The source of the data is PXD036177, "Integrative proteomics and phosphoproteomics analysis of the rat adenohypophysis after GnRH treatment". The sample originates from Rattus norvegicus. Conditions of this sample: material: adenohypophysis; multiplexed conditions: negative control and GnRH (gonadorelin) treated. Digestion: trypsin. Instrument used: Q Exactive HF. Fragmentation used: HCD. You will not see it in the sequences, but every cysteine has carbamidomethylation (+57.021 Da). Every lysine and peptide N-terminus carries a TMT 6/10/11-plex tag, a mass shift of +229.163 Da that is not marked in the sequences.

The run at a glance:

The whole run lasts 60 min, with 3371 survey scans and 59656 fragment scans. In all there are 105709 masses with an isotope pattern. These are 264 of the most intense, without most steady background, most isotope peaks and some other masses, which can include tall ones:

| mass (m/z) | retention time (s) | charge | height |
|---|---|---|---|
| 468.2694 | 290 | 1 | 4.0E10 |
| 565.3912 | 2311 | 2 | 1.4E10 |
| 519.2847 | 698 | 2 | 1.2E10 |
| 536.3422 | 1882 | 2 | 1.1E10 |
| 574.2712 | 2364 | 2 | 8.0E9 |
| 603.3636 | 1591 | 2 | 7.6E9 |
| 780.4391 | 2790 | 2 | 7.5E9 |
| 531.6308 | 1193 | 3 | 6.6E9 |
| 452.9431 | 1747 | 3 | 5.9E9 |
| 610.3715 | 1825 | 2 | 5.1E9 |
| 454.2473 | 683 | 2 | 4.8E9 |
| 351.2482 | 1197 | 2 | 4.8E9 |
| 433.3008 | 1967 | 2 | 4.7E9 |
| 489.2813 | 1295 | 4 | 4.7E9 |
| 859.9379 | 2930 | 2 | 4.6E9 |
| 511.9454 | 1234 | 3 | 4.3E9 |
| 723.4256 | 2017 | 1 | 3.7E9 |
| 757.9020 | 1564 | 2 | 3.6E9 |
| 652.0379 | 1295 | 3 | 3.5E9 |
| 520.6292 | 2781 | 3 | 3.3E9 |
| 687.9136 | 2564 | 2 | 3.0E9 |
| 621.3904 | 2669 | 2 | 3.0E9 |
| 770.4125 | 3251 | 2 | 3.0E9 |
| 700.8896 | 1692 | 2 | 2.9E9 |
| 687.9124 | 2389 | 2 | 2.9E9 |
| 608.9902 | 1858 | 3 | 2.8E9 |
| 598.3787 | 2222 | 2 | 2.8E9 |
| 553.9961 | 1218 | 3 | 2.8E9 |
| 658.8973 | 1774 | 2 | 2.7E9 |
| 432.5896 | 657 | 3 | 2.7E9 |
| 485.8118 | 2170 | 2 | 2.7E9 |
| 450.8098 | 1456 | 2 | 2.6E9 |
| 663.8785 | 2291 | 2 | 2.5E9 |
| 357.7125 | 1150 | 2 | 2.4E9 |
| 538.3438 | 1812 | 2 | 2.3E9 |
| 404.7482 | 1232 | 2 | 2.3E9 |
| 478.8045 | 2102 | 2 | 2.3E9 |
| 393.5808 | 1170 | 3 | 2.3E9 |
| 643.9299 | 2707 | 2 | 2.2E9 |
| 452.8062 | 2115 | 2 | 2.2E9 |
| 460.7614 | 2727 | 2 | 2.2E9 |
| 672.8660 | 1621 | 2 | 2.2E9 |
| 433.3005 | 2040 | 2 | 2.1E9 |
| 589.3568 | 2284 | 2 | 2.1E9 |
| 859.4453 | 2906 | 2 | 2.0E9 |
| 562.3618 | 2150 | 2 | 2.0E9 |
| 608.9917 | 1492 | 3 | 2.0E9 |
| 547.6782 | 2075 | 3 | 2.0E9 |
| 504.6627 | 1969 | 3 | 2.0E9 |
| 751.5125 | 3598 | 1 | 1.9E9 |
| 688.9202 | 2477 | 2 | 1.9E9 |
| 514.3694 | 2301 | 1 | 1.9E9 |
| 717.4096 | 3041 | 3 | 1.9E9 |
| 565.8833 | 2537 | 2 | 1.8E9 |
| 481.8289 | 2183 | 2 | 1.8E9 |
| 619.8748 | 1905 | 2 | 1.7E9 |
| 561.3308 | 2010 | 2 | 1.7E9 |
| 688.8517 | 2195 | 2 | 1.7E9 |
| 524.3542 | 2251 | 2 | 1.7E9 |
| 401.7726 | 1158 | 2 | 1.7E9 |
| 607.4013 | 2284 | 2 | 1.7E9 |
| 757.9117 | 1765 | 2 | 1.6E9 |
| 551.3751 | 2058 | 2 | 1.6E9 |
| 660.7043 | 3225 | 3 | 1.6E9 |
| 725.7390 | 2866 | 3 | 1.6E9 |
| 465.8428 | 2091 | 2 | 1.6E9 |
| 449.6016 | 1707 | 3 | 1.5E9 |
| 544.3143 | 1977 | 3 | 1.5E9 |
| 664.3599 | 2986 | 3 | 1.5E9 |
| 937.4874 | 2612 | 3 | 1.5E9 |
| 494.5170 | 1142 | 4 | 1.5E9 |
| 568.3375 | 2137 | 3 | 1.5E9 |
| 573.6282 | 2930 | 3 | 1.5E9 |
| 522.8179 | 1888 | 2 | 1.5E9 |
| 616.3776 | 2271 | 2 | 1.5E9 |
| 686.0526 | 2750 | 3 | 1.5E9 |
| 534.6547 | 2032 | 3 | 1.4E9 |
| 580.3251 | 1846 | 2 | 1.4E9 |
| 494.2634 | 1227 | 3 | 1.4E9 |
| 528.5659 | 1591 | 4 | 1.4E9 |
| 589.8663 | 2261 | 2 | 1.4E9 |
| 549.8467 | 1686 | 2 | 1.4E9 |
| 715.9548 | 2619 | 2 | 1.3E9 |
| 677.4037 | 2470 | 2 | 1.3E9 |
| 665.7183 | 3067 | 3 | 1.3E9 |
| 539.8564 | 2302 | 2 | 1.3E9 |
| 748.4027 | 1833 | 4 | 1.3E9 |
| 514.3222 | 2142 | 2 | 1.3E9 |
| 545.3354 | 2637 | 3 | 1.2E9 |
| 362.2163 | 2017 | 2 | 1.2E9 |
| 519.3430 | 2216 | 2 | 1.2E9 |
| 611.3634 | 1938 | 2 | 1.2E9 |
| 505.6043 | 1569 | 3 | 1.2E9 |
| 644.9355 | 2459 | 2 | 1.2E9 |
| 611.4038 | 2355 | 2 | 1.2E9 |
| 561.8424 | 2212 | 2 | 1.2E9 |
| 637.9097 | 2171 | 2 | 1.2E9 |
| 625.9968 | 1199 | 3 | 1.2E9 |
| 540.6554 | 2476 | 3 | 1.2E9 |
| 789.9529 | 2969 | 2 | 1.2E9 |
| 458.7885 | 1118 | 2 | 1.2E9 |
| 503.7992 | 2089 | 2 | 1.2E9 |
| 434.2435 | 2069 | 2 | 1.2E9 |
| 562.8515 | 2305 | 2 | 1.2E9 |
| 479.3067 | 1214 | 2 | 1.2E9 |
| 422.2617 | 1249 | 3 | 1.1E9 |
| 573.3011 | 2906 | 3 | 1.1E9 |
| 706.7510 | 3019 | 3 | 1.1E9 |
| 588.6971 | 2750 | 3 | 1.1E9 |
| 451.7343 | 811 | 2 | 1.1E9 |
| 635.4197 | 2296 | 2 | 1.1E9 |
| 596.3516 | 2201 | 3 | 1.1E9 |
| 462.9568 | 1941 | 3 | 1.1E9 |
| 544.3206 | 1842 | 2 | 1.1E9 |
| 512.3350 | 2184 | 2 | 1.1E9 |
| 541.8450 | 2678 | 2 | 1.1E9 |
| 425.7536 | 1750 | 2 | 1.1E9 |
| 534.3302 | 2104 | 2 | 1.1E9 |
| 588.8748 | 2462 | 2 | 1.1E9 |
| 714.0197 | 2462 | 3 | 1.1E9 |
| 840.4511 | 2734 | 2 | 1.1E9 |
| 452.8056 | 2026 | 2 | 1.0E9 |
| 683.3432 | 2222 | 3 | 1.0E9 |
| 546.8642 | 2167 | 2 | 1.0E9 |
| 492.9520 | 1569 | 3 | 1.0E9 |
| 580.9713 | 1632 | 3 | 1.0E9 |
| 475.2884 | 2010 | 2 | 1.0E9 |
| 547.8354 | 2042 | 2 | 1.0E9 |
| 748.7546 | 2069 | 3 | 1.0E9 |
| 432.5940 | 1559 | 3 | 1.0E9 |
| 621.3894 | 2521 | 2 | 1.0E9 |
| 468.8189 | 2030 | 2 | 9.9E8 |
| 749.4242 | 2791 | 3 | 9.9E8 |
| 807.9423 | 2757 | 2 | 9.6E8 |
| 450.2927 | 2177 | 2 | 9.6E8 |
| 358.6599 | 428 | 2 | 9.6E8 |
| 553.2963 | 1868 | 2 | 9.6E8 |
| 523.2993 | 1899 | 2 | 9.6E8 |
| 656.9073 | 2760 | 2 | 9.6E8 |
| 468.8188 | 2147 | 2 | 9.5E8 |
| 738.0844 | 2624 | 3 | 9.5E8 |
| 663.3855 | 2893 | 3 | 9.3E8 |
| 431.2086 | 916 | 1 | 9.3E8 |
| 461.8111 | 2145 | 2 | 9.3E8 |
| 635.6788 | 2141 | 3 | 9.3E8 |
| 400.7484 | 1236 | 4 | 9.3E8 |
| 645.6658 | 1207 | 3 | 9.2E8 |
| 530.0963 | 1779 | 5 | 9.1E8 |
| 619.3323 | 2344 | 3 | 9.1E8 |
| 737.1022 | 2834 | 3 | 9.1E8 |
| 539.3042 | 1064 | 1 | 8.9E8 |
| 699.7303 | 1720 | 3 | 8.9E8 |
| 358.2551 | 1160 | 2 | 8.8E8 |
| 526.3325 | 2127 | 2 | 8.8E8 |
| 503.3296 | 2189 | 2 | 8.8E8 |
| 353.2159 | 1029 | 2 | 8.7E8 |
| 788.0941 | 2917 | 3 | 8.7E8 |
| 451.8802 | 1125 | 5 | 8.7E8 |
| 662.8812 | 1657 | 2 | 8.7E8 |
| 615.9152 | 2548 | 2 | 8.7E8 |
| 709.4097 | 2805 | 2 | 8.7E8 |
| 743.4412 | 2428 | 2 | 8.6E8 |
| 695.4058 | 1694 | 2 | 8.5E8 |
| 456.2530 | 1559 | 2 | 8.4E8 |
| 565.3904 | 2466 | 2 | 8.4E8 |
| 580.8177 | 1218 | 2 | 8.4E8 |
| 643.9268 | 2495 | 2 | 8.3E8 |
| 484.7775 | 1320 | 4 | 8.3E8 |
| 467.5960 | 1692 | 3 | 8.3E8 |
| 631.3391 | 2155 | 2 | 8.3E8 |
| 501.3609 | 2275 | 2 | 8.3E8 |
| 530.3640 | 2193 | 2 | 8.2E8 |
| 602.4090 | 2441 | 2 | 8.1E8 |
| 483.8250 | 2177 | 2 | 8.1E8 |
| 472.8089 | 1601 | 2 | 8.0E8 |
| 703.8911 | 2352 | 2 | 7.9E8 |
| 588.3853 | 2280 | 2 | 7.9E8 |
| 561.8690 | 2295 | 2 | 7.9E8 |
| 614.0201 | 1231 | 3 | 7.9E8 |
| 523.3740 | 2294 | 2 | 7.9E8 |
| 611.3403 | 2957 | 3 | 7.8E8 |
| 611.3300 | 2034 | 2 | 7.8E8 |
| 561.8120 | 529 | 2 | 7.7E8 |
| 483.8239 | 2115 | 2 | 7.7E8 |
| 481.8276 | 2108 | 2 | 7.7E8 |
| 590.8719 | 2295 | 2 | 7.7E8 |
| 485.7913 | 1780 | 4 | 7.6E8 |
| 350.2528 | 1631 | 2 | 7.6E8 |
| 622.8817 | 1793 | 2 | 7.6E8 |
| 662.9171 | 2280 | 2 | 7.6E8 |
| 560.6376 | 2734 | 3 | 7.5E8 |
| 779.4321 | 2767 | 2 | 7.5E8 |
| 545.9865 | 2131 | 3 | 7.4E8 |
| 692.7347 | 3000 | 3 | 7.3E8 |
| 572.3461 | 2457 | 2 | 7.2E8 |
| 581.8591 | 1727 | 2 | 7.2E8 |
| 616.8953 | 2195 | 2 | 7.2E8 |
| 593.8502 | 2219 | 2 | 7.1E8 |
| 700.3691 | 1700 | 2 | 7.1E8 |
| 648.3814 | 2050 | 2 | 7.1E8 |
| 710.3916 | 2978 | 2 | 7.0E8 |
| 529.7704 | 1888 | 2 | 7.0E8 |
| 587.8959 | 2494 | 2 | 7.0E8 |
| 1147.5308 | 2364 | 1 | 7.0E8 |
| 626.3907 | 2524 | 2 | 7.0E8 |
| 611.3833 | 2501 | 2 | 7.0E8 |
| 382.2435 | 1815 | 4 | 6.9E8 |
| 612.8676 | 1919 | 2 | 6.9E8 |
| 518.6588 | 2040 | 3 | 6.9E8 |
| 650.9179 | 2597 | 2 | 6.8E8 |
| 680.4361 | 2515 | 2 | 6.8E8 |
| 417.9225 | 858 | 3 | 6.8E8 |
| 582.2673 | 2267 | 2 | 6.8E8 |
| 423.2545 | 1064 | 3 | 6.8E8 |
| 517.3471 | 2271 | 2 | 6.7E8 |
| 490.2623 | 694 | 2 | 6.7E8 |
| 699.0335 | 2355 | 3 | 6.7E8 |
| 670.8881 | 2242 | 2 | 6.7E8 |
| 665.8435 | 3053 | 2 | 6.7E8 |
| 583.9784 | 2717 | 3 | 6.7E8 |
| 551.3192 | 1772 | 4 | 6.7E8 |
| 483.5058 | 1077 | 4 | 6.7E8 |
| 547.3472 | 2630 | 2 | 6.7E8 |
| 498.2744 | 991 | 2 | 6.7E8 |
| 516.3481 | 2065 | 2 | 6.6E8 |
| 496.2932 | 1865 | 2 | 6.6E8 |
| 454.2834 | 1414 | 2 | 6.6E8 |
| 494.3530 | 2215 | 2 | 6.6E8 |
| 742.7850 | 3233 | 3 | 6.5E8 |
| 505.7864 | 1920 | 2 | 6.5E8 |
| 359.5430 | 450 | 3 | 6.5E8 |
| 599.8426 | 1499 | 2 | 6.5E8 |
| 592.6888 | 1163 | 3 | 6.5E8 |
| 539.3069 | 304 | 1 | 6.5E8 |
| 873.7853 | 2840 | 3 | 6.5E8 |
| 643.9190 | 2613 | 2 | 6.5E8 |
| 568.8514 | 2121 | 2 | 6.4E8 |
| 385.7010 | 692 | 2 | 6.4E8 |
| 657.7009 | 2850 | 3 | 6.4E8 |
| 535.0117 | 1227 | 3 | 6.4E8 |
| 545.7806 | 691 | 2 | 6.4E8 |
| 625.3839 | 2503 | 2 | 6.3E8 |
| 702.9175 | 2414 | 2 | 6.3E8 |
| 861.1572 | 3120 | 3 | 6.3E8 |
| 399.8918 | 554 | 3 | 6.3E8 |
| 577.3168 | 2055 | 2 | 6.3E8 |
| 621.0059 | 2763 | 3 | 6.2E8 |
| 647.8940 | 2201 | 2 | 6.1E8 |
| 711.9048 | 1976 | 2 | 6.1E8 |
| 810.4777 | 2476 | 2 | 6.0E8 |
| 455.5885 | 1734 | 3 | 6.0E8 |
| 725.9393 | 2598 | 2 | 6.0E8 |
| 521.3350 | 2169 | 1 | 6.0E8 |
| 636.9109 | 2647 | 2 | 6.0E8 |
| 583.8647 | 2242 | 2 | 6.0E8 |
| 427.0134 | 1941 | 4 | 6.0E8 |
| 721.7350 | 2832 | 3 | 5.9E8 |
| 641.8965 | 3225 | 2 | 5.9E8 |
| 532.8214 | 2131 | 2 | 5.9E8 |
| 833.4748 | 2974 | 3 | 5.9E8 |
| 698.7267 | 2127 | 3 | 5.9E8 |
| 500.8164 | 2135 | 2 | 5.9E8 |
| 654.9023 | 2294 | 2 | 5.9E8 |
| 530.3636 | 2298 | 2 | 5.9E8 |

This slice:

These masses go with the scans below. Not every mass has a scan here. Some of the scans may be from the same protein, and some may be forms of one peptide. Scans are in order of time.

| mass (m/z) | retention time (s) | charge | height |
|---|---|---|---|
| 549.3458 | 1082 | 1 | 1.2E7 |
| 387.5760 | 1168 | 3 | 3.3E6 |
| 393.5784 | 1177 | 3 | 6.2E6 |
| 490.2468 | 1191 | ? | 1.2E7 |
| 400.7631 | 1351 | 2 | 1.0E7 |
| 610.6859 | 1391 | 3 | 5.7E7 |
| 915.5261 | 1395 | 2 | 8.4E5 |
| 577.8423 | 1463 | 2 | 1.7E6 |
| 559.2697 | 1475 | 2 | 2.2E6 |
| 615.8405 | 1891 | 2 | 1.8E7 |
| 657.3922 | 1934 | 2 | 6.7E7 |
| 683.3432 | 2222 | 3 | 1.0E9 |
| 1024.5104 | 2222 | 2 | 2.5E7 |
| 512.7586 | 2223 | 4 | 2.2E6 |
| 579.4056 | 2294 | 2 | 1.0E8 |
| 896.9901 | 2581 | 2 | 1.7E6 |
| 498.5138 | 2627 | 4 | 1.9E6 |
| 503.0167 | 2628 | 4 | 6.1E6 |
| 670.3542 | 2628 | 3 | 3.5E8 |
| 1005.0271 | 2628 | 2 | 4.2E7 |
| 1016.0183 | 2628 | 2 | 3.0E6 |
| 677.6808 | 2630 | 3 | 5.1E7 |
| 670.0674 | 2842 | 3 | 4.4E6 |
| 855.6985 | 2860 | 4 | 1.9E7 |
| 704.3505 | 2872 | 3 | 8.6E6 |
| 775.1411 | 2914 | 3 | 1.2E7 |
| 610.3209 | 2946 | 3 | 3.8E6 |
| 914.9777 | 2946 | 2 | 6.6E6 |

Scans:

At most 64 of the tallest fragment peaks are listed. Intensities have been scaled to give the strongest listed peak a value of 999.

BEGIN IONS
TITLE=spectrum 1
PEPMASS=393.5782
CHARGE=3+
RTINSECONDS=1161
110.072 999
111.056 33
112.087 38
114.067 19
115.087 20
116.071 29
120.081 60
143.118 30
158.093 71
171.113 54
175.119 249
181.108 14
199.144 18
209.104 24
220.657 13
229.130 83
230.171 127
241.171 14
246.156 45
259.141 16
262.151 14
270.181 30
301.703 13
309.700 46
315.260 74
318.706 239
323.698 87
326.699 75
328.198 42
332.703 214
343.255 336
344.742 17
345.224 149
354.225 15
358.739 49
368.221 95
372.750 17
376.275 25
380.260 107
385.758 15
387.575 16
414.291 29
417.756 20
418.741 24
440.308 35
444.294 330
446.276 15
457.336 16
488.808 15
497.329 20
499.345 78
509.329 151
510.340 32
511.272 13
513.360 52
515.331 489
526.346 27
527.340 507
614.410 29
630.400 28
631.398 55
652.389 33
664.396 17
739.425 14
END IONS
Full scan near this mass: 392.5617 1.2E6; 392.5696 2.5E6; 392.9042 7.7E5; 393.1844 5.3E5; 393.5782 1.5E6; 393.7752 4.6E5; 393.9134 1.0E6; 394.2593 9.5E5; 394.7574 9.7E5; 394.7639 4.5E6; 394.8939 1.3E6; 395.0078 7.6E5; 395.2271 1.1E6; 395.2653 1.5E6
Annotated peaks: 175.119 y1 +R; 246.156 y2 +A; 345.224 y3 +V; 444.294 y4 +V; 515.331 y5 +A; 652.389 y6 +H; 326.699 y6²⁺; 739.425 y7 +S; 418.741 y8²⁺ +P; 343.255 b1 +I; 440.308 b2 +P; 527.340 b3 +S; 664.396 b4 +H; 332.703 b4²⁺; 368.221 b5²⁺ +A; 417.756 b6²⁺ +V; 158.093 y1-NH3; 229.130 y2-NH3; 328.198 y3-NH3; 509.329 b3-H2O; 323.698 b4-H2O²⁺; 315.260 a1; 499.345 a3; 387.575 precursor-H2O³⁺; 143.118 internal AV-CO; 171.113 internal AV; 181.108 internal HA-CO; 199.144 internal VV; 209.104 internal HA; 270.181 internal AVV; 110.072 imm. H; 112.087 imm. R-NH3; 230.171 whole tag
ID: IPSHAVVAR
Chance of being right: 99%
Protein: Serotransferrin (Tf, P12346)

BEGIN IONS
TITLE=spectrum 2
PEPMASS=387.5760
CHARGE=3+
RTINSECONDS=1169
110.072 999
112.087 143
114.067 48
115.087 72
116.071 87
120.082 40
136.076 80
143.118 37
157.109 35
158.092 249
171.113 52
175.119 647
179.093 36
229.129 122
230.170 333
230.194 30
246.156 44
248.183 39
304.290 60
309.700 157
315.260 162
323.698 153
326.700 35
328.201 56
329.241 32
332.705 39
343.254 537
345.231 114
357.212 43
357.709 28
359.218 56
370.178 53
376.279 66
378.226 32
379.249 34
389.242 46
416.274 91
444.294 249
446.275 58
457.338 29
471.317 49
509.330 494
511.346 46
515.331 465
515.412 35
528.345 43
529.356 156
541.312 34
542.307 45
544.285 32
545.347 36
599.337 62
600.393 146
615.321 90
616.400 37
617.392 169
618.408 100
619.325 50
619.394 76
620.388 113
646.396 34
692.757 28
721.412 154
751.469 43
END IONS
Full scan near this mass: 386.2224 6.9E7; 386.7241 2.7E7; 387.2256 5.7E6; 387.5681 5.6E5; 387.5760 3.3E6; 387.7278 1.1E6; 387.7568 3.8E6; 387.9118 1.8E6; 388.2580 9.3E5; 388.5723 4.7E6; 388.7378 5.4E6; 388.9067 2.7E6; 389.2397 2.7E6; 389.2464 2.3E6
Compared with scan 1, this peptide measures about 18.01 Da lighter. The peaks in common include that scan's b1, y1, y2, y4, y5 and y6²⁺. Shifted by that mass, divided by the ion's charge: that scan's b3 to 509.330, b4 to 646.396, b4²⁺ to 323.698, b5²⁺ to 359.218, y7 to 721.412.
Annotated peaks: 175.119 y1 +R; 246.156 y2 +A; 444.294 y4 +VV; 515.331 y5 +A; 326.700 y6²⁺ +H; 721.412 y7 +S(-18.01); 343.254 b1 +I; 509.330 b3 +PS(-18.01); 646.396 b4 +H; 323.698 b4²⁺; 359.218 b5²⁺ +A; 157.109 y1-H2O; 158.092 y1-NH3; 229.129 y2-NH3; 328.201 y3-NH3; 315.260 a1; 143.118 internal AV-CO; 171.113 internal AV; 110.072 imm. H; 112.087 imm. R-NH3; 230.170 whole tag
ID: IPS(-18.01)HAVVAR
Chance of being right: 90%
Protein: Serotransferrin (Tf, P12346)

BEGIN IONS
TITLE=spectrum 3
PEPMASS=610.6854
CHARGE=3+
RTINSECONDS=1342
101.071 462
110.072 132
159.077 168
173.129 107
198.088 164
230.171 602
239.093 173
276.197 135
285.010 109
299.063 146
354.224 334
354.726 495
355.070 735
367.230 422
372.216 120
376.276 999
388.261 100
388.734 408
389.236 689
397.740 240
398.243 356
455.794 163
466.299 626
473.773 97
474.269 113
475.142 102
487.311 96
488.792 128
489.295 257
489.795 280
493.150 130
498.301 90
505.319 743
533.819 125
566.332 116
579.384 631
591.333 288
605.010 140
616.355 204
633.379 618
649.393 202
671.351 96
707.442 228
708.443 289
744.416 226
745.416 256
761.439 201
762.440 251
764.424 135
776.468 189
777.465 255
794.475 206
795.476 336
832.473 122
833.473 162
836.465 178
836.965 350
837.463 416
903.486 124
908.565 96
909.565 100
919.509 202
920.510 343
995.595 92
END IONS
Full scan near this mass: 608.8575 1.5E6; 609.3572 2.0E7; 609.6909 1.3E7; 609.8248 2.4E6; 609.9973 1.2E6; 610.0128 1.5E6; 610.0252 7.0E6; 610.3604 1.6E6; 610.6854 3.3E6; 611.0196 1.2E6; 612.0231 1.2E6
Annotated peaks: 376.276 y1 +K; 649.393 y3 +CI; 764.424 y4 +D; 388.261 b3²⁺ +KTS; 533.819 b5²⁺ +YQ; 591.333 b6²⁺ +D; 671.351 b7²⁺ +C; 605.010 precursor-NH3³⁺; 101.071 imm. Q; 230.171 whole tag
ID: KTSYQDCIK
Chance of being right: 90%
Protein: Serotransferrin (Tf, P12346)
Further peaks fit a co-eluting peptide: HVIQSISAQQEK (3+, m/z 609.36): 466.299 b2; 505.319 y2; 579.384 b3; 633.379 y3; 707.442 b4; 761.439 y4; 794.475 b5; 832.473 y5; 919.509 y6

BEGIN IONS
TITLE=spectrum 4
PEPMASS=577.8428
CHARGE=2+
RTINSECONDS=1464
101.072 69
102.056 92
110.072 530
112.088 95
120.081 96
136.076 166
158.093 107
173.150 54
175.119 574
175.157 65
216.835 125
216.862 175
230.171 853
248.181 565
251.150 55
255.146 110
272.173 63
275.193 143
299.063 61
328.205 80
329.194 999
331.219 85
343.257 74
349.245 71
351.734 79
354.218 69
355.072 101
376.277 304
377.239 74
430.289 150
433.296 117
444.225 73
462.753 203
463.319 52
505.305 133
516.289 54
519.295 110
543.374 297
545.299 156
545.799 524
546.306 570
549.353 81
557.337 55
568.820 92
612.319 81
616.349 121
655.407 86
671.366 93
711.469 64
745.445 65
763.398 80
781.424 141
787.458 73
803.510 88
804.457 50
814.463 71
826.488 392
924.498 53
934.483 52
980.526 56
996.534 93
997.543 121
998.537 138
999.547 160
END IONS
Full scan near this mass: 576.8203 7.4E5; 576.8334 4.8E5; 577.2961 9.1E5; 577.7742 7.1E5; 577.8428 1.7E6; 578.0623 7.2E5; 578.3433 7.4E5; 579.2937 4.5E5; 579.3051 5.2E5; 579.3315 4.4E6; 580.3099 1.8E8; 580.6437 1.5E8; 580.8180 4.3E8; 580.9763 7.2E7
Annotated peaks: 175.119 y1 +R; 272.173 y2 +P; 329.194 y3 +G; 444.225 y4 +D; 612.319 y6 +PA; 331.219 b1 +T; 430.289 b2 +V; 543.374 b3 +L; 711.469 b5 +PA; 826.488 b6 +D; 158.093 y1-NH3; 255.146 y2-NH3; 112.088 imm. R-NH3; 230.171 whole tag
ID: TVLPADGPR
Chance of being right: 99%
Protein: Serotransferrin (Tf, P12346)

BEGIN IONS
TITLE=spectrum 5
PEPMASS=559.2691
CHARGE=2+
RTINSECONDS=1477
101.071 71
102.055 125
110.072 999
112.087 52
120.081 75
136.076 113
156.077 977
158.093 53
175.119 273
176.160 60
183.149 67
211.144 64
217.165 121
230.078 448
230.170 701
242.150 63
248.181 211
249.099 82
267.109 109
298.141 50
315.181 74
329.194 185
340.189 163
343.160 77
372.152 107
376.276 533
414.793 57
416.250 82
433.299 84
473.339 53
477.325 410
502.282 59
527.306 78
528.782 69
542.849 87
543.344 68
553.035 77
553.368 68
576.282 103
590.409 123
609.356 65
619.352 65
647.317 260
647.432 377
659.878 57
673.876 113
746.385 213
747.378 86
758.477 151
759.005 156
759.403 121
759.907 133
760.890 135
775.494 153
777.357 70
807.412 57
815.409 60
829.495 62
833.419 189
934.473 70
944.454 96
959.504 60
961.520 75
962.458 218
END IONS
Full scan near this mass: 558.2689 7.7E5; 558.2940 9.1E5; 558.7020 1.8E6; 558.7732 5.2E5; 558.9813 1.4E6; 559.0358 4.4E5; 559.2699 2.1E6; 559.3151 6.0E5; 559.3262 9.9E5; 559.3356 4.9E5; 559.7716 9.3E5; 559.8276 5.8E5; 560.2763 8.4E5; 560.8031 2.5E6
Annotated peaks: 156.077 y1 +H; 372.152 y3 +SE; 416.250 b1 +W; 576.282 b2 +C; 647.317 b3 +A; 746.385 b4 +V; 833.419 b5 +S; 962.458 b6 +E; 267.109 y2-H2O; 815.409 b5-H2O; 944.454 b6-H2O; 934.473 a6; 102.055 imm. E; 110.072 imm. H; 230.170 whole tag
ID: WCAVSEH
Chance of being right: 98%
Protein: Serotransferrin (Tf, P12346)

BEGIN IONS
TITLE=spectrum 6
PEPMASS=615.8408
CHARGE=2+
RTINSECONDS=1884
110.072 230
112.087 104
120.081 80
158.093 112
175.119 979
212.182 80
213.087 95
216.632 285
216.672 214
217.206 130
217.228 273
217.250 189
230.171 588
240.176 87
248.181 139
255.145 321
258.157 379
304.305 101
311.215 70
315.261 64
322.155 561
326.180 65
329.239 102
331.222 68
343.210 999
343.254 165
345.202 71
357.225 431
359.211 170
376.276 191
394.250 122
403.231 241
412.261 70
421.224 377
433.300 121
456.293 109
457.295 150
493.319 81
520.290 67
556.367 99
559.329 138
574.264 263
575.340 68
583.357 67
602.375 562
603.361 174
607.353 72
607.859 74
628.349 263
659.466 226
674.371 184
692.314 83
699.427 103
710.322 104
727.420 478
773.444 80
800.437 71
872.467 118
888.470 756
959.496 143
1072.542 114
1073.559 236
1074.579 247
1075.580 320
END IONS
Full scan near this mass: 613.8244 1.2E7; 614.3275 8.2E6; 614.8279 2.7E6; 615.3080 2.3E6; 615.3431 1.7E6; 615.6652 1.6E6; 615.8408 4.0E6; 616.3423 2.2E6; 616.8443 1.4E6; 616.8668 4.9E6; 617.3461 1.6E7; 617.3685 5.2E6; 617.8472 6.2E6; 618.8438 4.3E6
Annotated peaks: 175.119 y1 +R; 343.210 y3 +AP; 872.467 y8; 359.211 b1 +E; 674.371 b4 +MLA; 773.444 b5 +V; 888.470 b6 +D; 158.093 y1-NH3; 255.145 y2-NH3; 326.180 y3-NH3; 331.222 a1; 575.340 a3; 112.087 imm. R-NH3; 230.171 whole tag
ID: EMLAVDAPR
Chance of being right: 99%
Protein: Insulin-degrading enzyme (Ide, P35559)

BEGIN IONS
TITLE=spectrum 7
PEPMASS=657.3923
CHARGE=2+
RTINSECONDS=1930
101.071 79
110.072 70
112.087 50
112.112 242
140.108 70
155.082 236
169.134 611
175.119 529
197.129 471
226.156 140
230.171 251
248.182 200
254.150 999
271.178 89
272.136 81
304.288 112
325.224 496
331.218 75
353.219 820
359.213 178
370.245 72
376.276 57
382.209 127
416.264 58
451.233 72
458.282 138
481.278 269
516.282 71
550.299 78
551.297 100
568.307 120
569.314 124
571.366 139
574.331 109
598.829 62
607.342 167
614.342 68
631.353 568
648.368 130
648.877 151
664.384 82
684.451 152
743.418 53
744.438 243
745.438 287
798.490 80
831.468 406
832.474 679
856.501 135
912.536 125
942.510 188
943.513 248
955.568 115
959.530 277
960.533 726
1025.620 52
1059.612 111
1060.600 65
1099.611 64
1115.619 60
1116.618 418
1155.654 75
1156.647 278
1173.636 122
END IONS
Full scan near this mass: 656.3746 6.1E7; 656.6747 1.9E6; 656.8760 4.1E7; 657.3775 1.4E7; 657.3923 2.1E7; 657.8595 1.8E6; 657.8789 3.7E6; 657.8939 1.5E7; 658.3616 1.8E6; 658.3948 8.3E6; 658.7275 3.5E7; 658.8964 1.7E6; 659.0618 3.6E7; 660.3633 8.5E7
Annotated peaks: 175.119 y1 +R; 743.418 y6; 856.501 y7 +L; 955.568 y8 +V; 359.213 b1 +E; 458.282 b2 +V; 571.366 b3 +L; 684.451 b4 +I; 798.490 b5 +N; 912.536 b6 +N; 1025.620 b7 +I; 272.136 y2-NH3; 331.218 a1; 648.877 precursor-NH3²⁺; 112.087 imm. R-NH3; 230.171 whole tag
ID: EVLINNINR
Chance of being right: 99%
Protein: Eukaryotic translation initiation factor 2 subunit 1 (Eif2s1, P68101)

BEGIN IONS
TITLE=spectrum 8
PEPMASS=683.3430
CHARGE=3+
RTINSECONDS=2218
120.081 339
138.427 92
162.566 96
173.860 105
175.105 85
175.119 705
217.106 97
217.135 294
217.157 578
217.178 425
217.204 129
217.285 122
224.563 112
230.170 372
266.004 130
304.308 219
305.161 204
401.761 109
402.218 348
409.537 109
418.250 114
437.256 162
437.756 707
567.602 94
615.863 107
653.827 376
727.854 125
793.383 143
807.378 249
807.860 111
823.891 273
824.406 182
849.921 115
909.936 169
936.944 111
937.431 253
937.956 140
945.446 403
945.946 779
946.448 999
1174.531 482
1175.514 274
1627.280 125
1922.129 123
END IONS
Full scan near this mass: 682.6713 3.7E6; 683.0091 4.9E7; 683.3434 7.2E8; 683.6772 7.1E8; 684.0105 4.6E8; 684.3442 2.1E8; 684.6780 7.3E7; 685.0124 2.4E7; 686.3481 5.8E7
Annotated peaks: 175.119 y1 +R; 1174.531 y9; 823.891 y11²⁺ +KD; 402.218 b2 +GD; 437.756 b4²⁺ +KD; 653.827 b8²⁺; 807.378 b10²⁺ +FC; 305.161 y2-NH3; 418.250 y3-NH3; 120.081 imm. F; 230.170 whole tag
ID: GDKDCTGNFCLFR
Chance of being right: 90%
Protein: Serotransferrin (Tf, P12346)

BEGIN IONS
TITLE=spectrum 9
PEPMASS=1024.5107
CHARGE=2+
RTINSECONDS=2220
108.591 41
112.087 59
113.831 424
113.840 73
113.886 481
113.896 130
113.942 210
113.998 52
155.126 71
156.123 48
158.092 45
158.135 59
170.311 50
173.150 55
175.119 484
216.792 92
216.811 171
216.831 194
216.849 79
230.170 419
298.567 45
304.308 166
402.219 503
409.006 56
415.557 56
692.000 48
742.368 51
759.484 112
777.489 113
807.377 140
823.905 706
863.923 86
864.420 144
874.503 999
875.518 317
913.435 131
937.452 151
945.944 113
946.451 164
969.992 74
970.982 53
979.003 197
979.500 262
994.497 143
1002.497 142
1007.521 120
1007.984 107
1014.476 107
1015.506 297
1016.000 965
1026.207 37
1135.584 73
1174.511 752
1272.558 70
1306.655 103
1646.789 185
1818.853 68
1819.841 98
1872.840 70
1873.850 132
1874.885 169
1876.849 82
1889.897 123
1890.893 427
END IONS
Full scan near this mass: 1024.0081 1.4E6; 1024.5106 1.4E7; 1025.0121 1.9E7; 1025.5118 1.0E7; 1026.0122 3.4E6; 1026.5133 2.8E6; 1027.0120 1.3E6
The same neutral mass as scan 8, at another charge and at about the same time. The peaks in common include scan 8's b2, b10²⁺, y1, y9 and y11²⁺.
Annotated peaks: 175.119 y1 +R; 742.368 y5; 913.435 y7 +GN; 1014.476 y8 +T; 1174.511 y9 +C; 1646.789 y11 +KD; 823.905 y11²⁺; 402.219 b2 +GD; 759.484 b3 +K; 874.503 b4 +D; 1135.584 b6 +CT; 1306.655 b8 +GN; 807.377 b10²⁺ +FC; 863.923 b11²⁺ +L; 937.452 b12²⁺ +F; 158.092 y1-NH3; 1015.506 precursor-H2O²⁺; 1016.000 precursor-NH3²⁺; 112.087 imm. R-NH3; 230.170 whole tag; 864.420 b11²⁺ 13C
ID: GDKDCTGNFCLFR
Chance of being right: 99%
Protein: Serotransferrin (Tf, P12346)

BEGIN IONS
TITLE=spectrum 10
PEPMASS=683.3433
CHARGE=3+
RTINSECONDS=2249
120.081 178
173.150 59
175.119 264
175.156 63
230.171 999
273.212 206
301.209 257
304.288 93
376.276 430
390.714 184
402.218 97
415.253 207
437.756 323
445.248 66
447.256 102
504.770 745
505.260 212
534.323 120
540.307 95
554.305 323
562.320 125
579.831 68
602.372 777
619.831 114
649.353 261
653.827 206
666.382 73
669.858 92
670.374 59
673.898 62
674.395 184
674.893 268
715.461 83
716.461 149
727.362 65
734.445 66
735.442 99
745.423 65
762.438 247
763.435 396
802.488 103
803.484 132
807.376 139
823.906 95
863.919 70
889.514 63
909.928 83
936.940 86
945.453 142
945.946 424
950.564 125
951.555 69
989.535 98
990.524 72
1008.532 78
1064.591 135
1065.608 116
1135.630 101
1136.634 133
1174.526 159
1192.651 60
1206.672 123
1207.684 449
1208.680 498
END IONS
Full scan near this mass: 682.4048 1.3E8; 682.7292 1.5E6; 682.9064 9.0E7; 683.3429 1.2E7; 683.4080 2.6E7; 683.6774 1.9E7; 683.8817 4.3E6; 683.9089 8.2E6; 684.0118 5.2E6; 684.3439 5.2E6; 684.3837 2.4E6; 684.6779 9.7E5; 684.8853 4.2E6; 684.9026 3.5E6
The same precursor as scan 8. Recurring here: that scan's b2, b4²⁺, b8²⁺, b10²⁺, y1 and y11²⁺.
Annotated peaks: 175.119 y1 +R; 823.906 y11²⁺; 402.218 b2 +GD; 437.756 b4²⁺ +KD; 653.827 b8²⁺; 727.362 b9²⁺ +F; 807.376 b10²⁺ +C; 863.919 b11²⁺ +L; 120.081 imm. F; 230.171 whole tag
ID: GDKDCTGNFCLFR
Chance of being right: 90%
Protein: Serotransferrin (Tf, P12346)
Further peaks fit a co-eluting peptide: ANFSLPEK (2+, m/z 682.40): 376.276 y1; 415.253 b2; 562.320 b3; 602.372 y3; 649.353 b4; 762.438 b5; 802.488 y5

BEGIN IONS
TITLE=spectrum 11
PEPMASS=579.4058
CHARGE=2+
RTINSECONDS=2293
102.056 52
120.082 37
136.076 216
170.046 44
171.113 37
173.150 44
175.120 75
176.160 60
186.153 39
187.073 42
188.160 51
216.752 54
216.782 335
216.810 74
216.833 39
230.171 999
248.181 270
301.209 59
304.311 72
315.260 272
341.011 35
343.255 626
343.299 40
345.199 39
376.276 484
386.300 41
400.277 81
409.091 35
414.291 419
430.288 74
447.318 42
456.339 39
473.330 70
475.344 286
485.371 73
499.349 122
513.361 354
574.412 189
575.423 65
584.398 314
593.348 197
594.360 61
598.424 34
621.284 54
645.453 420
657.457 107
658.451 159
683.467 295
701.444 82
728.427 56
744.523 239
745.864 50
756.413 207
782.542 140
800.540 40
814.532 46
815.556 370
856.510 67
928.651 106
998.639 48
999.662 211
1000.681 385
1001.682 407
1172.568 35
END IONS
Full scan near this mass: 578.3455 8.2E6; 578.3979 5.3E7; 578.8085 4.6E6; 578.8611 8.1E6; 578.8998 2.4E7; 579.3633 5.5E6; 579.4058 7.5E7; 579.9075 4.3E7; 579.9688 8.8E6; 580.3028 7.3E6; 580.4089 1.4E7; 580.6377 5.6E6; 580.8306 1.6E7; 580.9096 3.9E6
Annotated peaks: 376.276 y1 +K; 475.344 y2 +V; 574.412 y3 +V; 645.453 y4 +A; 744.523 y5 +V; 815.556 y6 +A; 343.255 b1 +L; 414.291 b2 +A; 513.361 b3 +V; 584.398 b4 +A; 683.467 b5 +V; 782.542 b6 +V; 315.260 a1; 386.300 a2; 485.371 a3; 171.113 internal AV; 230.171 whole tag
ID: LAVAVVK
Chance of being right: 95%
Not ruled out: IAVAVVK (5%)
Mass alone cannot separate the I and L versions.
Protein: Serotransferrin (Tf, P12346) (or a close relative)

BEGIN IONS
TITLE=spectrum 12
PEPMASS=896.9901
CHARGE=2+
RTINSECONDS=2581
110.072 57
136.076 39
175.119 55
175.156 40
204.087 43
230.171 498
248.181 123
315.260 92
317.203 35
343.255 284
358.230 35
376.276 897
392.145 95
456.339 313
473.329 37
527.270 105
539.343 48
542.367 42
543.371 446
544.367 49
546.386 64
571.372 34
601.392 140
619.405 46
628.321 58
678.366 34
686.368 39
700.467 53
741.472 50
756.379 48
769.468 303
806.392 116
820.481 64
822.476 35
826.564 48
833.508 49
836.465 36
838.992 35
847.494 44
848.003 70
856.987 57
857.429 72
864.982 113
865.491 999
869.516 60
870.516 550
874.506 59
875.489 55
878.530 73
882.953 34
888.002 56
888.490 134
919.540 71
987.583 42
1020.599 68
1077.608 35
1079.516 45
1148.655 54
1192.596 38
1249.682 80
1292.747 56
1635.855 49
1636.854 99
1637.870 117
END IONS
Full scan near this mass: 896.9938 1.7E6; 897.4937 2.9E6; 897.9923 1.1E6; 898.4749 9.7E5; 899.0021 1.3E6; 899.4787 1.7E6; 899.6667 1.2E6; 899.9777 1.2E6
Annotated peaks: 376.276 y1 +K; 544.367 y3 +PA; 601.392 y4 +G; 874.506 y6 +CI; 987.583 y7 +L; 317.203 b1 +S; 806.392 b5; 1079.516 b7 +LC; 1192.596 b8 +I; 888.490 precursor-NH3²⁺; 230.171 whole tag
ID: STLCDLCIGPAK
Chance of being right: 99%
Protein: Serotransferrin (Tf, P12346)

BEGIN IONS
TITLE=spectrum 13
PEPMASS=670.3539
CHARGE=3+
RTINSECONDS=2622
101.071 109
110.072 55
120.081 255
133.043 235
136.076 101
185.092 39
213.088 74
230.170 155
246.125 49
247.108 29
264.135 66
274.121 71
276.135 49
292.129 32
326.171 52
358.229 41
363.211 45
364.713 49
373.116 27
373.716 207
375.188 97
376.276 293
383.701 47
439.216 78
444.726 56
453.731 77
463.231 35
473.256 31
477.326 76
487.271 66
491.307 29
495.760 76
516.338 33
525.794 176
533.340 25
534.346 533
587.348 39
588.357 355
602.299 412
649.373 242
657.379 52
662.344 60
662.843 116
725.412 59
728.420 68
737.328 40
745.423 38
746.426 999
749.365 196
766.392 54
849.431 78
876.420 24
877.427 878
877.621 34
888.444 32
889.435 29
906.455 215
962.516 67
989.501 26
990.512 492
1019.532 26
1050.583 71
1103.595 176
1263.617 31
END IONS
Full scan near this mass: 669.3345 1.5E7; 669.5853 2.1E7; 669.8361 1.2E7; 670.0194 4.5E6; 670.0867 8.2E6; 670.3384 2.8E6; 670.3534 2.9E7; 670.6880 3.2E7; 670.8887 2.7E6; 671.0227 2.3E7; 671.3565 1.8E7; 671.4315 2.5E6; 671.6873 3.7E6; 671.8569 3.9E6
Annotated peaks: 376.276 y1 +K; 477.326 y2 +T; 534.346 y3 +G; 649.373 y4 +D; 746.426 y5 +P; 373.716 y5²⁺; 906.455 y6 +C; 453.731 y6²⁺; 1019.532 y7 +L; 358.229 b1 +Q; 487.271 b2 +E; 602.299 b3 +D; 749.365 b4 +F; 877.427 b5 +Q; 990.512 b6 +L; 1103.595 b7 +L; 1263.617 b8 +C; 516.338 y3-H2O; 728.420 y5-H2O; 364.713 y5-H2O²⁺; 888.444 y6-H2O; 889.435 y6-NH3; 444.726 y6-H2O²⁺; 849.431 a5; 962.516 a6; 185.092 internal PD-CO; 213.088 internal PD; 274.121 internal LC; 276.135 internal FQ; 373.116 internal CPD; 101.071 imm. Q; 120.081 imm. F; 133.043 imm. C(cam); 230.170 whole tag
ID: QEDFQLLCPDGTK
Chance of being right: 99%
Protein: Serotransferrin (Tf, P12346)

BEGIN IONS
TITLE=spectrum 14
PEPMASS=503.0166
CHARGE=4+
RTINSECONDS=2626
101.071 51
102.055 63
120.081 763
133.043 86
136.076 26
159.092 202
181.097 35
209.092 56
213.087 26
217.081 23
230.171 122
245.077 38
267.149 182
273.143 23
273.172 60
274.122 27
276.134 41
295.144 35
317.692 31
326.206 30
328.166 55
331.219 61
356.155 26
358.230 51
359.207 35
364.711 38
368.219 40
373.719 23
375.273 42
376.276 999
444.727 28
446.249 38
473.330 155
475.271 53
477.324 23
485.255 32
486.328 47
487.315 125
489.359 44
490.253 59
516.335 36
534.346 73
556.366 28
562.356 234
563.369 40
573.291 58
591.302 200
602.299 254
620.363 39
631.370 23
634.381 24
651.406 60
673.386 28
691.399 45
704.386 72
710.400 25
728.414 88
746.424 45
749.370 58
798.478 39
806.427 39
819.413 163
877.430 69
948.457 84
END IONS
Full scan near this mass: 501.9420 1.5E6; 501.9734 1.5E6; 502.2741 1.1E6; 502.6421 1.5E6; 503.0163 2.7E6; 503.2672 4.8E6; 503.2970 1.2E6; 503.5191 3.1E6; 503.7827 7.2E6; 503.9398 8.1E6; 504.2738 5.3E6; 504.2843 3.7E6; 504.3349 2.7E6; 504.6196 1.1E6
The same neutral mass as scan 13, at another charge and at about the same time. The peaks in common include that scan's b3, b4, b5, y1, y2, y3, y5 and y5²⁺.
Annotated peaks: 376.276 y1 +K; 477.324 y2 +T; 534.346 y3 +G; 746.424 y5 +PD; 373.719 y5²⁺; 704.386 y10²⁺; 358.230 b1 +Q; 602.299 b3 +ED; 749.370 b4 +F; 877.430 b5 +Q; 516.335 y3-H2O; 631.370 y4-H2O; 728.414 y5-H2O; 364.711 y5-H2O²⁺; 444.727 y6-H2O²⁺; 213.087 internal PD; 217.081 internal ED-CO; 245.077 internal ED; 274.122 internal LC; 276.134 internal FQ; 101.071 imm. Q; 102.055 imm. E; 120.081 imm. F; 133.043 imm. C(cam); 230.171 whole tag
ID: QEDFQLLCPDGTK
Chance of being right: 99%
Protein: Serotransferrin (Tf, P12346)

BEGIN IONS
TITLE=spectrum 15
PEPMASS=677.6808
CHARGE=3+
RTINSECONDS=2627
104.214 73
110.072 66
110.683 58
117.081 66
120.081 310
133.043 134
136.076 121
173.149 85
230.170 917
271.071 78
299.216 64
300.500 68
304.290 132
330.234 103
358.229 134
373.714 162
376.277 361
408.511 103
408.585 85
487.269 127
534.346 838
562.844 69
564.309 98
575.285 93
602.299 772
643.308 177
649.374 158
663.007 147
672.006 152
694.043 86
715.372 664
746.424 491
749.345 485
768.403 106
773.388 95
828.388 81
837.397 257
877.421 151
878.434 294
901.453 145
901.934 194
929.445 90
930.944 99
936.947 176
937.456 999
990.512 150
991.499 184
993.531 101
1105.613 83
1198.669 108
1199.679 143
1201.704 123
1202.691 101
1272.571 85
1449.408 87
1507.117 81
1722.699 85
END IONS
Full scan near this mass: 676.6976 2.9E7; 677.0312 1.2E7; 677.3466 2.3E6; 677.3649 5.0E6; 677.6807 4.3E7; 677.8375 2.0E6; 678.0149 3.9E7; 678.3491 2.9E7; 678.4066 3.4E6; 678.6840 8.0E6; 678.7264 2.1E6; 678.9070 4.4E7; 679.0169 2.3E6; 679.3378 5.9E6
Annotated peaks: -
ID: unassigned

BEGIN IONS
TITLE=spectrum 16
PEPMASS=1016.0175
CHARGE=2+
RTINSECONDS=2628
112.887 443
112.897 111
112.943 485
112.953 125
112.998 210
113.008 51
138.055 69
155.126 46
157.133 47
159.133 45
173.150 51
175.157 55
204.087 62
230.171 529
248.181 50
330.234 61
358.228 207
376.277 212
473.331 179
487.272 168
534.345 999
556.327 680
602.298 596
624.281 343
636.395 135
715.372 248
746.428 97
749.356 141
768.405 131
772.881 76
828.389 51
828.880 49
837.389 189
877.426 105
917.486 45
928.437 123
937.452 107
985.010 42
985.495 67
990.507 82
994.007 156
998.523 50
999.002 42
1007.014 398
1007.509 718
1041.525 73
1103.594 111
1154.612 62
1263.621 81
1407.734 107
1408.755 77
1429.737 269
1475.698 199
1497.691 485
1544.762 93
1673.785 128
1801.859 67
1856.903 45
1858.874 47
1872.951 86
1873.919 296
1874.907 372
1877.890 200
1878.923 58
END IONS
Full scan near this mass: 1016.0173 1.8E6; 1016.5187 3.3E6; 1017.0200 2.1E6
Relative to scan 13, this peptide measures about 21.98 Da heavier. Recurring here: scan 13's b3, b4, b5, b6, b7, b8, y1 and y3. Moved by the same mass: scan 13's y5 to 768.405, y6 to 928.437, y7 to 1041.525.
Annotated peaks: 376.277 y1 +K; 534.345 y3 +GT; 768.405 y5 +PD(+21.98); 928.437 y6 +C; 1041.525 y7 +L; 1154.612 y8 +L; 1429.737 y10 +FQ; 715.372 y10²⁺; 1544.762 y11 +D; 772.881 y11²⁺; 1673.785 y12 +E; 358.228 b1 +Q; 487.272 b2 +E; 602.298 b3 +D; 749.356 b4 +F; 877.426 b5 +Q; 990.507 b6 +L; 1103.594 b7 +L; 1263.621 b8 +C; 1497.691 b10 +PD(+21.98); 828.389 y12-H2O²⁺; 828.880 y12-NH3²⁺; 330.234 a1; 1007.014 precursor-H2O²⁺; 1007.509 precursor-NH3²⁺; 230.171 whole tag
ID: QEDFQLLCPDGTK with a sodium ion in place of a proton (+21.982 Da) (unlocalised)
Chance of being right: 90%
Protein: Serotransferrin (Tf, P12346)

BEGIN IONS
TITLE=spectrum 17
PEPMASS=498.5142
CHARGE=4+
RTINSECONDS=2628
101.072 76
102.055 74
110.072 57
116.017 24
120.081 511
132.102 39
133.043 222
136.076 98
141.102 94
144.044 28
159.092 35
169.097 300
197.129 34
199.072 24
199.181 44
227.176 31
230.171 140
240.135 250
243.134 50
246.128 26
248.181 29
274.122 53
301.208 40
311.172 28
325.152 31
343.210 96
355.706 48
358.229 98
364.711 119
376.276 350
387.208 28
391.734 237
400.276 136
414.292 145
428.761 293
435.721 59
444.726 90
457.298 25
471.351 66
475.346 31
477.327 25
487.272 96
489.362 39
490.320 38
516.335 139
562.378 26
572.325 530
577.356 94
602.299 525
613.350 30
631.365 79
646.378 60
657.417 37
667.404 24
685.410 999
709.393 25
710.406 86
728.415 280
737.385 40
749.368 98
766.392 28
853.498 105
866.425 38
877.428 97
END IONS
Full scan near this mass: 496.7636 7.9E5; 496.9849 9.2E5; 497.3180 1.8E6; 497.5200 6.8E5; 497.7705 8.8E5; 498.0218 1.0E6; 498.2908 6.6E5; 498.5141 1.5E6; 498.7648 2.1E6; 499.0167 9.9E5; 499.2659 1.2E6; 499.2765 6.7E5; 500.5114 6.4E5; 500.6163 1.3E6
Relative to scan 14, the neutral mass is about 18.01 Da lighter. Recurring here: that scan's b1, b3, b4, b5 and y1. Shifted by that mass, divided by the ion's charge: scan 14's y3 to 516.335, y5 to 728.415, y5²⁺ to 364.711.
Annotated peaks: 376.276 y1 +K; 516.335 y3 +GT(-18.01); 631.365 y4 +D; 728.415 y5 +P; 364.711 y5²⁺; 444.726 y6²⁺ +C; 358.229 b1 +Q; 487.272 b2 +E; 602.299 b3 +D; 749.368 b4 +F; 877.428 b5 +Q; 613.350 y4-H2O; 710.406 y5-H2O; 355.706 y5-H2O²⁺; 435.721 y6-H2O²⁺; 387.208 internal LLC; 101.072 imm. Q; 102.055 imm. E; 120.081 imm. F; 133.043 imm. C(cam); 230.171 whole tag
ID: QEDFQLLCPDGT(-18.01)K
Chance of being right: 65%
Not ruled out: QEDFQLLCPD(-18.01)GTK (15%)
The peaks do not settle the modification site.
Protein: Serotransferrin (Tf, P12346), if the peptide is right

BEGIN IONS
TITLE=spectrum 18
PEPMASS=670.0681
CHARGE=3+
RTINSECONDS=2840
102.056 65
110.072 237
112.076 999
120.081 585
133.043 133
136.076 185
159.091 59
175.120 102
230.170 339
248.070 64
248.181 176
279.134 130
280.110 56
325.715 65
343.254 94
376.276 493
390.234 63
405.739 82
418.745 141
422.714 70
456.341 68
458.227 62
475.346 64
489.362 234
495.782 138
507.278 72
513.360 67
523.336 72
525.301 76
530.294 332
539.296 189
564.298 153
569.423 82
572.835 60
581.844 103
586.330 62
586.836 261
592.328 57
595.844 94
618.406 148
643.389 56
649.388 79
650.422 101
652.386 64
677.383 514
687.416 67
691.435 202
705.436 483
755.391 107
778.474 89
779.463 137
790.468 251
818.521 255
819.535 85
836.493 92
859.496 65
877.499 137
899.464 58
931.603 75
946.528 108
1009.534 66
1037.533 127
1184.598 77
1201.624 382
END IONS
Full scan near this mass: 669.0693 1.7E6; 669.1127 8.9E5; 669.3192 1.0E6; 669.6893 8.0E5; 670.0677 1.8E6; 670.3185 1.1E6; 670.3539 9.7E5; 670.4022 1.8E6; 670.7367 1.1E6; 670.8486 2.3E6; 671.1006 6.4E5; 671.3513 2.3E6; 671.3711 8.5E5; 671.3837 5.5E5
Annotated peaks: 376.276 y1 +K; 489.362 y2 +L; 618.406 y3 +E; 705.436 y4 +S; 818.521 y5 +L; 931.603 y6 +L; 343.254 b1 +L; 456.341 b2 +I; 513.360 b3 +G; 650.422 b4 +H; 325.715 b4²⁺; 779.463 b5 +E; 390.234 b5²⁺; 836.493 b6 +G; 418.745 b6²⁺; 495.782 b8²⁺ +PG; 539.296 b9²⁺ +S; 595.844 b10²⁺ +L; 652.386 b11²⁺ +L; 687.416 y4-H2O; 530.294 b9-H2O²⁺; 586.836 b10-H2O²⁺; 643.389 b11-H2O²⁺; 102.056 imm. E; 110.072 imm. H; 230.170 whole tag
ID: LIGHEGPGSLLSELK
Chance of being right: 99%
Protein: Insulin-degrading enzyme (Ide, P35559)

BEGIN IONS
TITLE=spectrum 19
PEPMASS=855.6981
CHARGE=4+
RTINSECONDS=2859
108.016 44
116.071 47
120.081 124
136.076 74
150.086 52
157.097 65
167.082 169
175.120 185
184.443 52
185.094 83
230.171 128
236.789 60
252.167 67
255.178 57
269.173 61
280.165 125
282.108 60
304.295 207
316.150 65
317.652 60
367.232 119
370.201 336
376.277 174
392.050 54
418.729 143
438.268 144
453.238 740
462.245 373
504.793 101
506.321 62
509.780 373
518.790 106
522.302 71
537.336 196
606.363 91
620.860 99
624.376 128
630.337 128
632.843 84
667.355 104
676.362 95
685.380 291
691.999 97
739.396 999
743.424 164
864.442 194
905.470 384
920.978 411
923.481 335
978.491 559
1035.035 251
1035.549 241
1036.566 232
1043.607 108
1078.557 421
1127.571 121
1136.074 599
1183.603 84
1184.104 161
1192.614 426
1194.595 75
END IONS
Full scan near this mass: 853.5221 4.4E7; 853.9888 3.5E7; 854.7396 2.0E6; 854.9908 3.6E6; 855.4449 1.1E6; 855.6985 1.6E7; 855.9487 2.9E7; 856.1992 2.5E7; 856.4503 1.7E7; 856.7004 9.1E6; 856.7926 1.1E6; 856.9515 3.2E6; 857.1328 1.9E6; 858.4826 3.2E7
Annotated peaks: 175.120 y1 +R; 630.337 y5; 743.424 y6 +I; 620.860 y10²⁺; 685.380 y11²⁺ +E; 864.442 y14²⁺ +NED; 920.978 y15²⁺ +L; 978.491 y16²⁺ +D; 1035.035 y17²⁺ +L; 1078.557 y18²⁺ +S; 1136.074 y19²⁺ +D; 1192.614 y20²⁺ +L; 367.232 b1 +H; 438.268 b2 +A; 537.336 b3 +V; 269.173 b3²⁺; 624.376 b4 +S; 739.396 b5 +D; 370.201 b5²⁺; 418.729 b6²⁺ +P; 923.481 b7 +S; 462.245 b7²⁺; 1036.566 b8 +I; 518.790 b8²⁺; 632.843 b10²⁺ +LD; 676.362 b11²⁺ +S; 1127.571 y19-NH3²⁺; 1183.603 y20-H2O²⁺; 1184.104 y20-NH3²⁺; 606.363 b4-H2O; 905.470 b7-H2O; 453.238 b7-H2O²⁺; 509.780 b8-H2O²⁺; 667.355 b11-H2O²⁺; 157.097 internal PS-CO; 167.082 internal PS-H2O; 185.094 internal PS; 316.150 internal LDS; 230.171 whole tag
ID: HAVSDPSILDSLDLNEDEREVLINNINR
Chance of being right: 99%
Protein: Eukaryotic translation initiation factor 2 subunit 1 (Eif2s1, P68101)

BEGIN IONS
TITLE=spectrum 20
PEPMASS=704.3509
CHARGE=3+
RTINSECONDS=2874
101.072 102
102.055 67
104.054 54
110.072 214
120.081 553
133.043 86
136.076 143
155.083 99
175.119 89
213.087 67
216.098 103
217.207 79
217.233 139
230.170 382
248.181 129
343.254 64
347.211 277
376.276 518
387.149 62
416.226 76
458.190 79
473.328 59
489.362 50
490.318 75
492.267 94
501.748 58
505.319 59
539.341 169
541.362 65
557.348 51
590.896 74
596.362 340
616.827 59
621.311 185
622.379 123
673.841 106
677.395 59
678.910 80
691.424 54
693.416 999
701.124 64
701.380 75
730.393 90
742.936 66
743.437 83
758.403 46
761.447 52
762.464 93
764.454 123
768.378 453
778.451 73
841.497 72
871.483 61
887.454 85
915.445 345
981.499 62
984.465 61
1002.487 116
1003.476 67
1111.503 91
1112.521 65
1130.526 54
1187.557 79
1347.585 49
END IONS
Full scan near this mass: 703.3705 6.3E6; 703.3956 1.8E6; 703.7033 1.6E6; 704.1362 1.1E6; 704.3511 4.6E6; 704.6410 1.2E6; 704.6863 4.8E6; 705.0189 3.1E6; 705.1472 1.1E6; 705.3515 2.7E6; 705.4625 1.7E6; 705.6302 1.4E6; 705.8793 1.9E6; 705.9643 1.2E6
Annotated peaks: 376.276 y1 +K; 539.341 y2 +Y; 596.362 y3 +G; 693.416 y4 +P; 347.211 y4²⁺; 764.454 y5 +A; 981.499 y7 +GC; 492.267 b2 +FD; 621.311 b3 +E; 768.378 b4 +F; 915.445 b5 +F; 1002.487 b6 +S; 1130.526 b7 +Q; 1187.557 b8 +G; 1347.585 b9 +C; 984.465 b6-H2O; 1112.521 b7-H2O; 887.454 a5; 155.083 internal PG; 216.098 internal SQ; 101.072 imm. Q; 102.055 imm. E; 120.081 imm. F; 133.043 imm. C(cam); 136.076 imm. Y; 230.170 whole tag
ID: FDEFFSQGCAPGYK
Chance of being right: 99%
Protein: Serotransferrin (Tf, P12346)

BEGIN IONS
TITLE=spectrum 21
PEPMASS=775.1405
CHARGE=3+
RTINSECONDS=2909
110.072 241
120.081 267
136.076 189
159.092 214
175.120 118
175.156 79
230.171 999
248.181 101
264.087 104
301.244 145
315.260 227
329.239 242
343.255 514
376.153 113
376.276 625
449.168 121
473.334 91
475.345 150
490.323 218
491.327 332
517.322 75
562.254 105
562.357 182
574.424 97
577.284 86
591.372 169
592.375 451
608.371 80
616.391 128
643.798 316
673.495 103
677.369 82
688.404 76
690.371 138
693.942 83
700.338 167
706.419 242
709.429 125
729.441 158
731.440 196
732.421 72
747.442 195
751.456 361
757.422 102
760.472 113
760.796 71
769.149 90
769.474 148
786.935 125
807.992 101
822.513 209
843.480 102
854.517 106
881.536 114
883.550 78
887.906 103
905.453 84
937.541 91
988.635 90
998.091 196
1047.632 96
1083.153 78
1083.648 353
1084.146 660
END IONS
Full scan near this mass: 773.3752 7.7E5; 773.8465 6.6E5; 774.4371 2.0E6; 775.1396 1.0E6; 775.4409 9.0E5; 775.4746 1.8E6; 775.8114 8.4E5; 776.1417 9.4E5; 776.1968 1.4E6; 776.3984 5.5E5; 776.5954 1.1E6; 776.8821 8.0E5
Annotated peaks: 376.276 y1 +K; 562.357 y2 +W; 709.429 y3 +F; 822.513 y4 +L; 937.541 y5 +D; 747.442 y8²⁺ +AQK; 854.517 y10²⁺ +LT; 998.091 y13²⁺ +STV; 329.239 b1 +V; 517.322 b3 +ST; 616.391 b4 +V; 693.942 b9²⁺; 751.456 b10²⁺ +D; 807.992 b11²⁺ +L; 881.536 b12²⁺ +F; 883.550 b7-H2O; 301.244 a1; 769.149 precursor-H2O³⁺; 769.474 precursor-NH3³⁺; 120.081 imm. F; 159.092 imm. W; 230.171 whole tag
ID: VSTVLTAQKDLFWK
Chance of being right: 99%
Protein: Serotransferrin (Tf, P12346)

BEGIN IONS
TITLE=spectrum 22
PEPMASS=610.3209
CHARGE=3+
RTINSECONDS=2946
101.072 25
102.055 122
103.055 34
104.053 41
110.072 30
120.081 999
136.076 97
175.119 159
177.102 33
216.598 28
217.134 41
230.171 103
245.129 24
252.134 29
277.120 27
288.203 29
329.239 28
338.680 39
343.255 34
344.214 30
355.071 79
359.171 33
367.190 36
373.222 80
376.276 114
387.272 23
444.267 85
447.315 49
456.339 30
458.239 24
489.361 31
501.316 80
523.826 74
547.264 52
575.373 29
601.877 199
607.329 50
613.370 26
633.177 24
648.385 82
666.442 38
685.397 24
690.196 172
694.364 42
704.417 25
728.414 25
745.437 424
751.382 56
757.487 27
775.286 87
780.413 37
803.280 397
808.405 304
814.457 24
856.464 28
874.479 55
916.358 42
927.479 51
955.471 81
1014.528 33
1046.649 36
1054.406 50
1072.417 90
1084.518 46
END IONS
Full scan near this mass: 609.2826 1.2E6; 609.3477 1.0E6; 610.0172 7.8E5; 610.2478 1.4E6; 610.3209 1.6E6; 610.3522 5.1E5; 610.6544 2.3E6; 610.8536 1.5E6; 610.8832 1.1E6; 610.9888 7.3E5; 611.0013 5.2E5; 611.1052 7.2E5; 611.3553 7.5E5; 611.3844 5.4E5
Annotated peaks: 175.119 y1 +R; 288.203 y2 +L; 387.272 y3 +V; 501.316 y4 +N; 648.385 y5 +F; 745.437 y6 +P; 373.222 y6²⁺; 874.479 y7 +E; 329.239 b1 +V; 444.267 b2 +D; 607.329 b3 +Y; 694.364 b4 +S; 751.382 b5 +G; 808.405 b6 +G; 955.471 b7 +F; 1084.518 b8 +E; 728.414 y6-NH3; 856.464 y7-H2O; 780.413 a6; 927.479 a7; 217.134 internal PF-CO; 245.129 internal PF; 277.120 internal FE; 359.171 internal PFN; 458.239 internal PFNV; 102.055 imm. E; 120.081 imm. F; 136.076 imm. Y; 230.171 whole tag
ID: VDYSGGFEPFNVLR
Chance of being right: 99%
Protein: Double-strand break repair protein MRE11 (Mre11, Q9JIM0)

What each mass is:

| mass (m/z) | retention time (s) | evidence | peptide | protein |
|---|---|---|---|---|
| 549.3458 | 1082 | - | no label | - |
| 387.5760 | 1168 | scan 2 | IPS(-18.01)HAVVAR | Tf |
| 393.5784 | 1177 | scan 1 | IPSHAVVAR | Tf |
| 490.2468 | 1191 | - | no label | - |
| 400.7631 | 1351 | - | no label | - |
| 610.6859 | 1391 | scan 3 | KTSYQDCIK | Tf |
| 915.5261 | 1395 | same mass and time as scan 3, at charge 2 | KTSYQDCIK | Tf |
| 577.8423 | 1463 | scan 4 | TVLPADGPR | Tf |
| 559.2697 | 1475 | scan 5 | WCAVSEH | Tf |
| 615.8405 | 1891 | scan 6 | EMLAVDAPR | Ide |
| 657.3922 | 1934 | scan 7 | EVLINNINR | Eif2s1 |
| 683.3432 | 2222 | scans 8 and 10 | GDKDCTGNFCLFR | Tf |
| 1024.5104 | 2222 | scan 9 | GDKDCTGNFCLFR | Tf |
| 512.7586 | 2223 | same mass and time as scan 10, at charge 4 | GDKDCTGNFCLFR | Tf |
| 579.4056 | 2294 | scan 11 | LAVAVVK | Tf (or a close relative) |
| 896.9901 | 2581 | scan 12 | STLCDLCIGPAK | Tf |
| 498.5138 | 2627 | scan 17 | QEDFQLLCPDGT(-18.01)K (uncertain) | Tf, if the peptide is right |
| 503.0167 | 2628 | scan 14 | QEDFQLLCPDGTK | Tf |
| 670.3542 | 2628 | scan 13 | QEDFQLLCPDGTK | Tf |
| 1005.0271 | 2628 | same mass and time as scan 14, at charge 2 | QEDFQLLCPDGTK | Tf |
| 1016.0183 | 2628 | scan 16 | QEDFQLLCPDGTK with a sodium ion in place of a proton (+21.982 Da) (unlocalised) | Tf |
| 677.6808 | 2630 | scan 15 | no label | - |
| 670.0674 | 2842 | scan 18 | LIGHEGPGSLLSELK | Ide |
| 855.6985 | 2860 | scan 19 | HAVSDPSILDSLDLNEDEREVLINNINR | Eif2s1 |
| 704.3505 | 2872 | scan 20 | FDEFFSQGCAPGYK | Tf |
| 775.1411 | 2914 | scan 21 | VSTVLTAQKDLFWK | Tf |
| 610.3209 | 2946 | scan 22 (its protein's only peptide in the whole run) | VDYSGGFEPFNVLR | Mre11 (rests on one peptide) |
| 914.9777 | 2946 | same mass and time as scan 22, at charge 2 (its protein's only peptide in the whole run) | VDYSGGFEPFNVLR | Mre11 (rests on one peptide) |

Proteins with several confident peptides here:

- Scans 1, 2, 3, 4, 5, 8, 9, 10, 11, 12, 13, 14, 16, 20 and 21: 10 peptides of Serotransferrin (Tf, P12346). These scans cover residues 27-33, 47-55, 61-69, 115-121, 265-273, 497-510, 513-524, 575-587 and 616-642 of its 698 residues. 1 of the peptides could also come from a close relative. Scan 17 may belong here too.
- Scans 6 and 18: 2 peptides of Insulin-degrading enzyme (Ide, P35559). These scans cover residues 337-351 and 942-950 of its 1019 residues.
- Scans 7 and 19: 2 peptides of Eukaryotic translation initiation factor 2 subunit 1 (Eif2s1, P68101). These scans cover residues 155-182 of its 315 residues.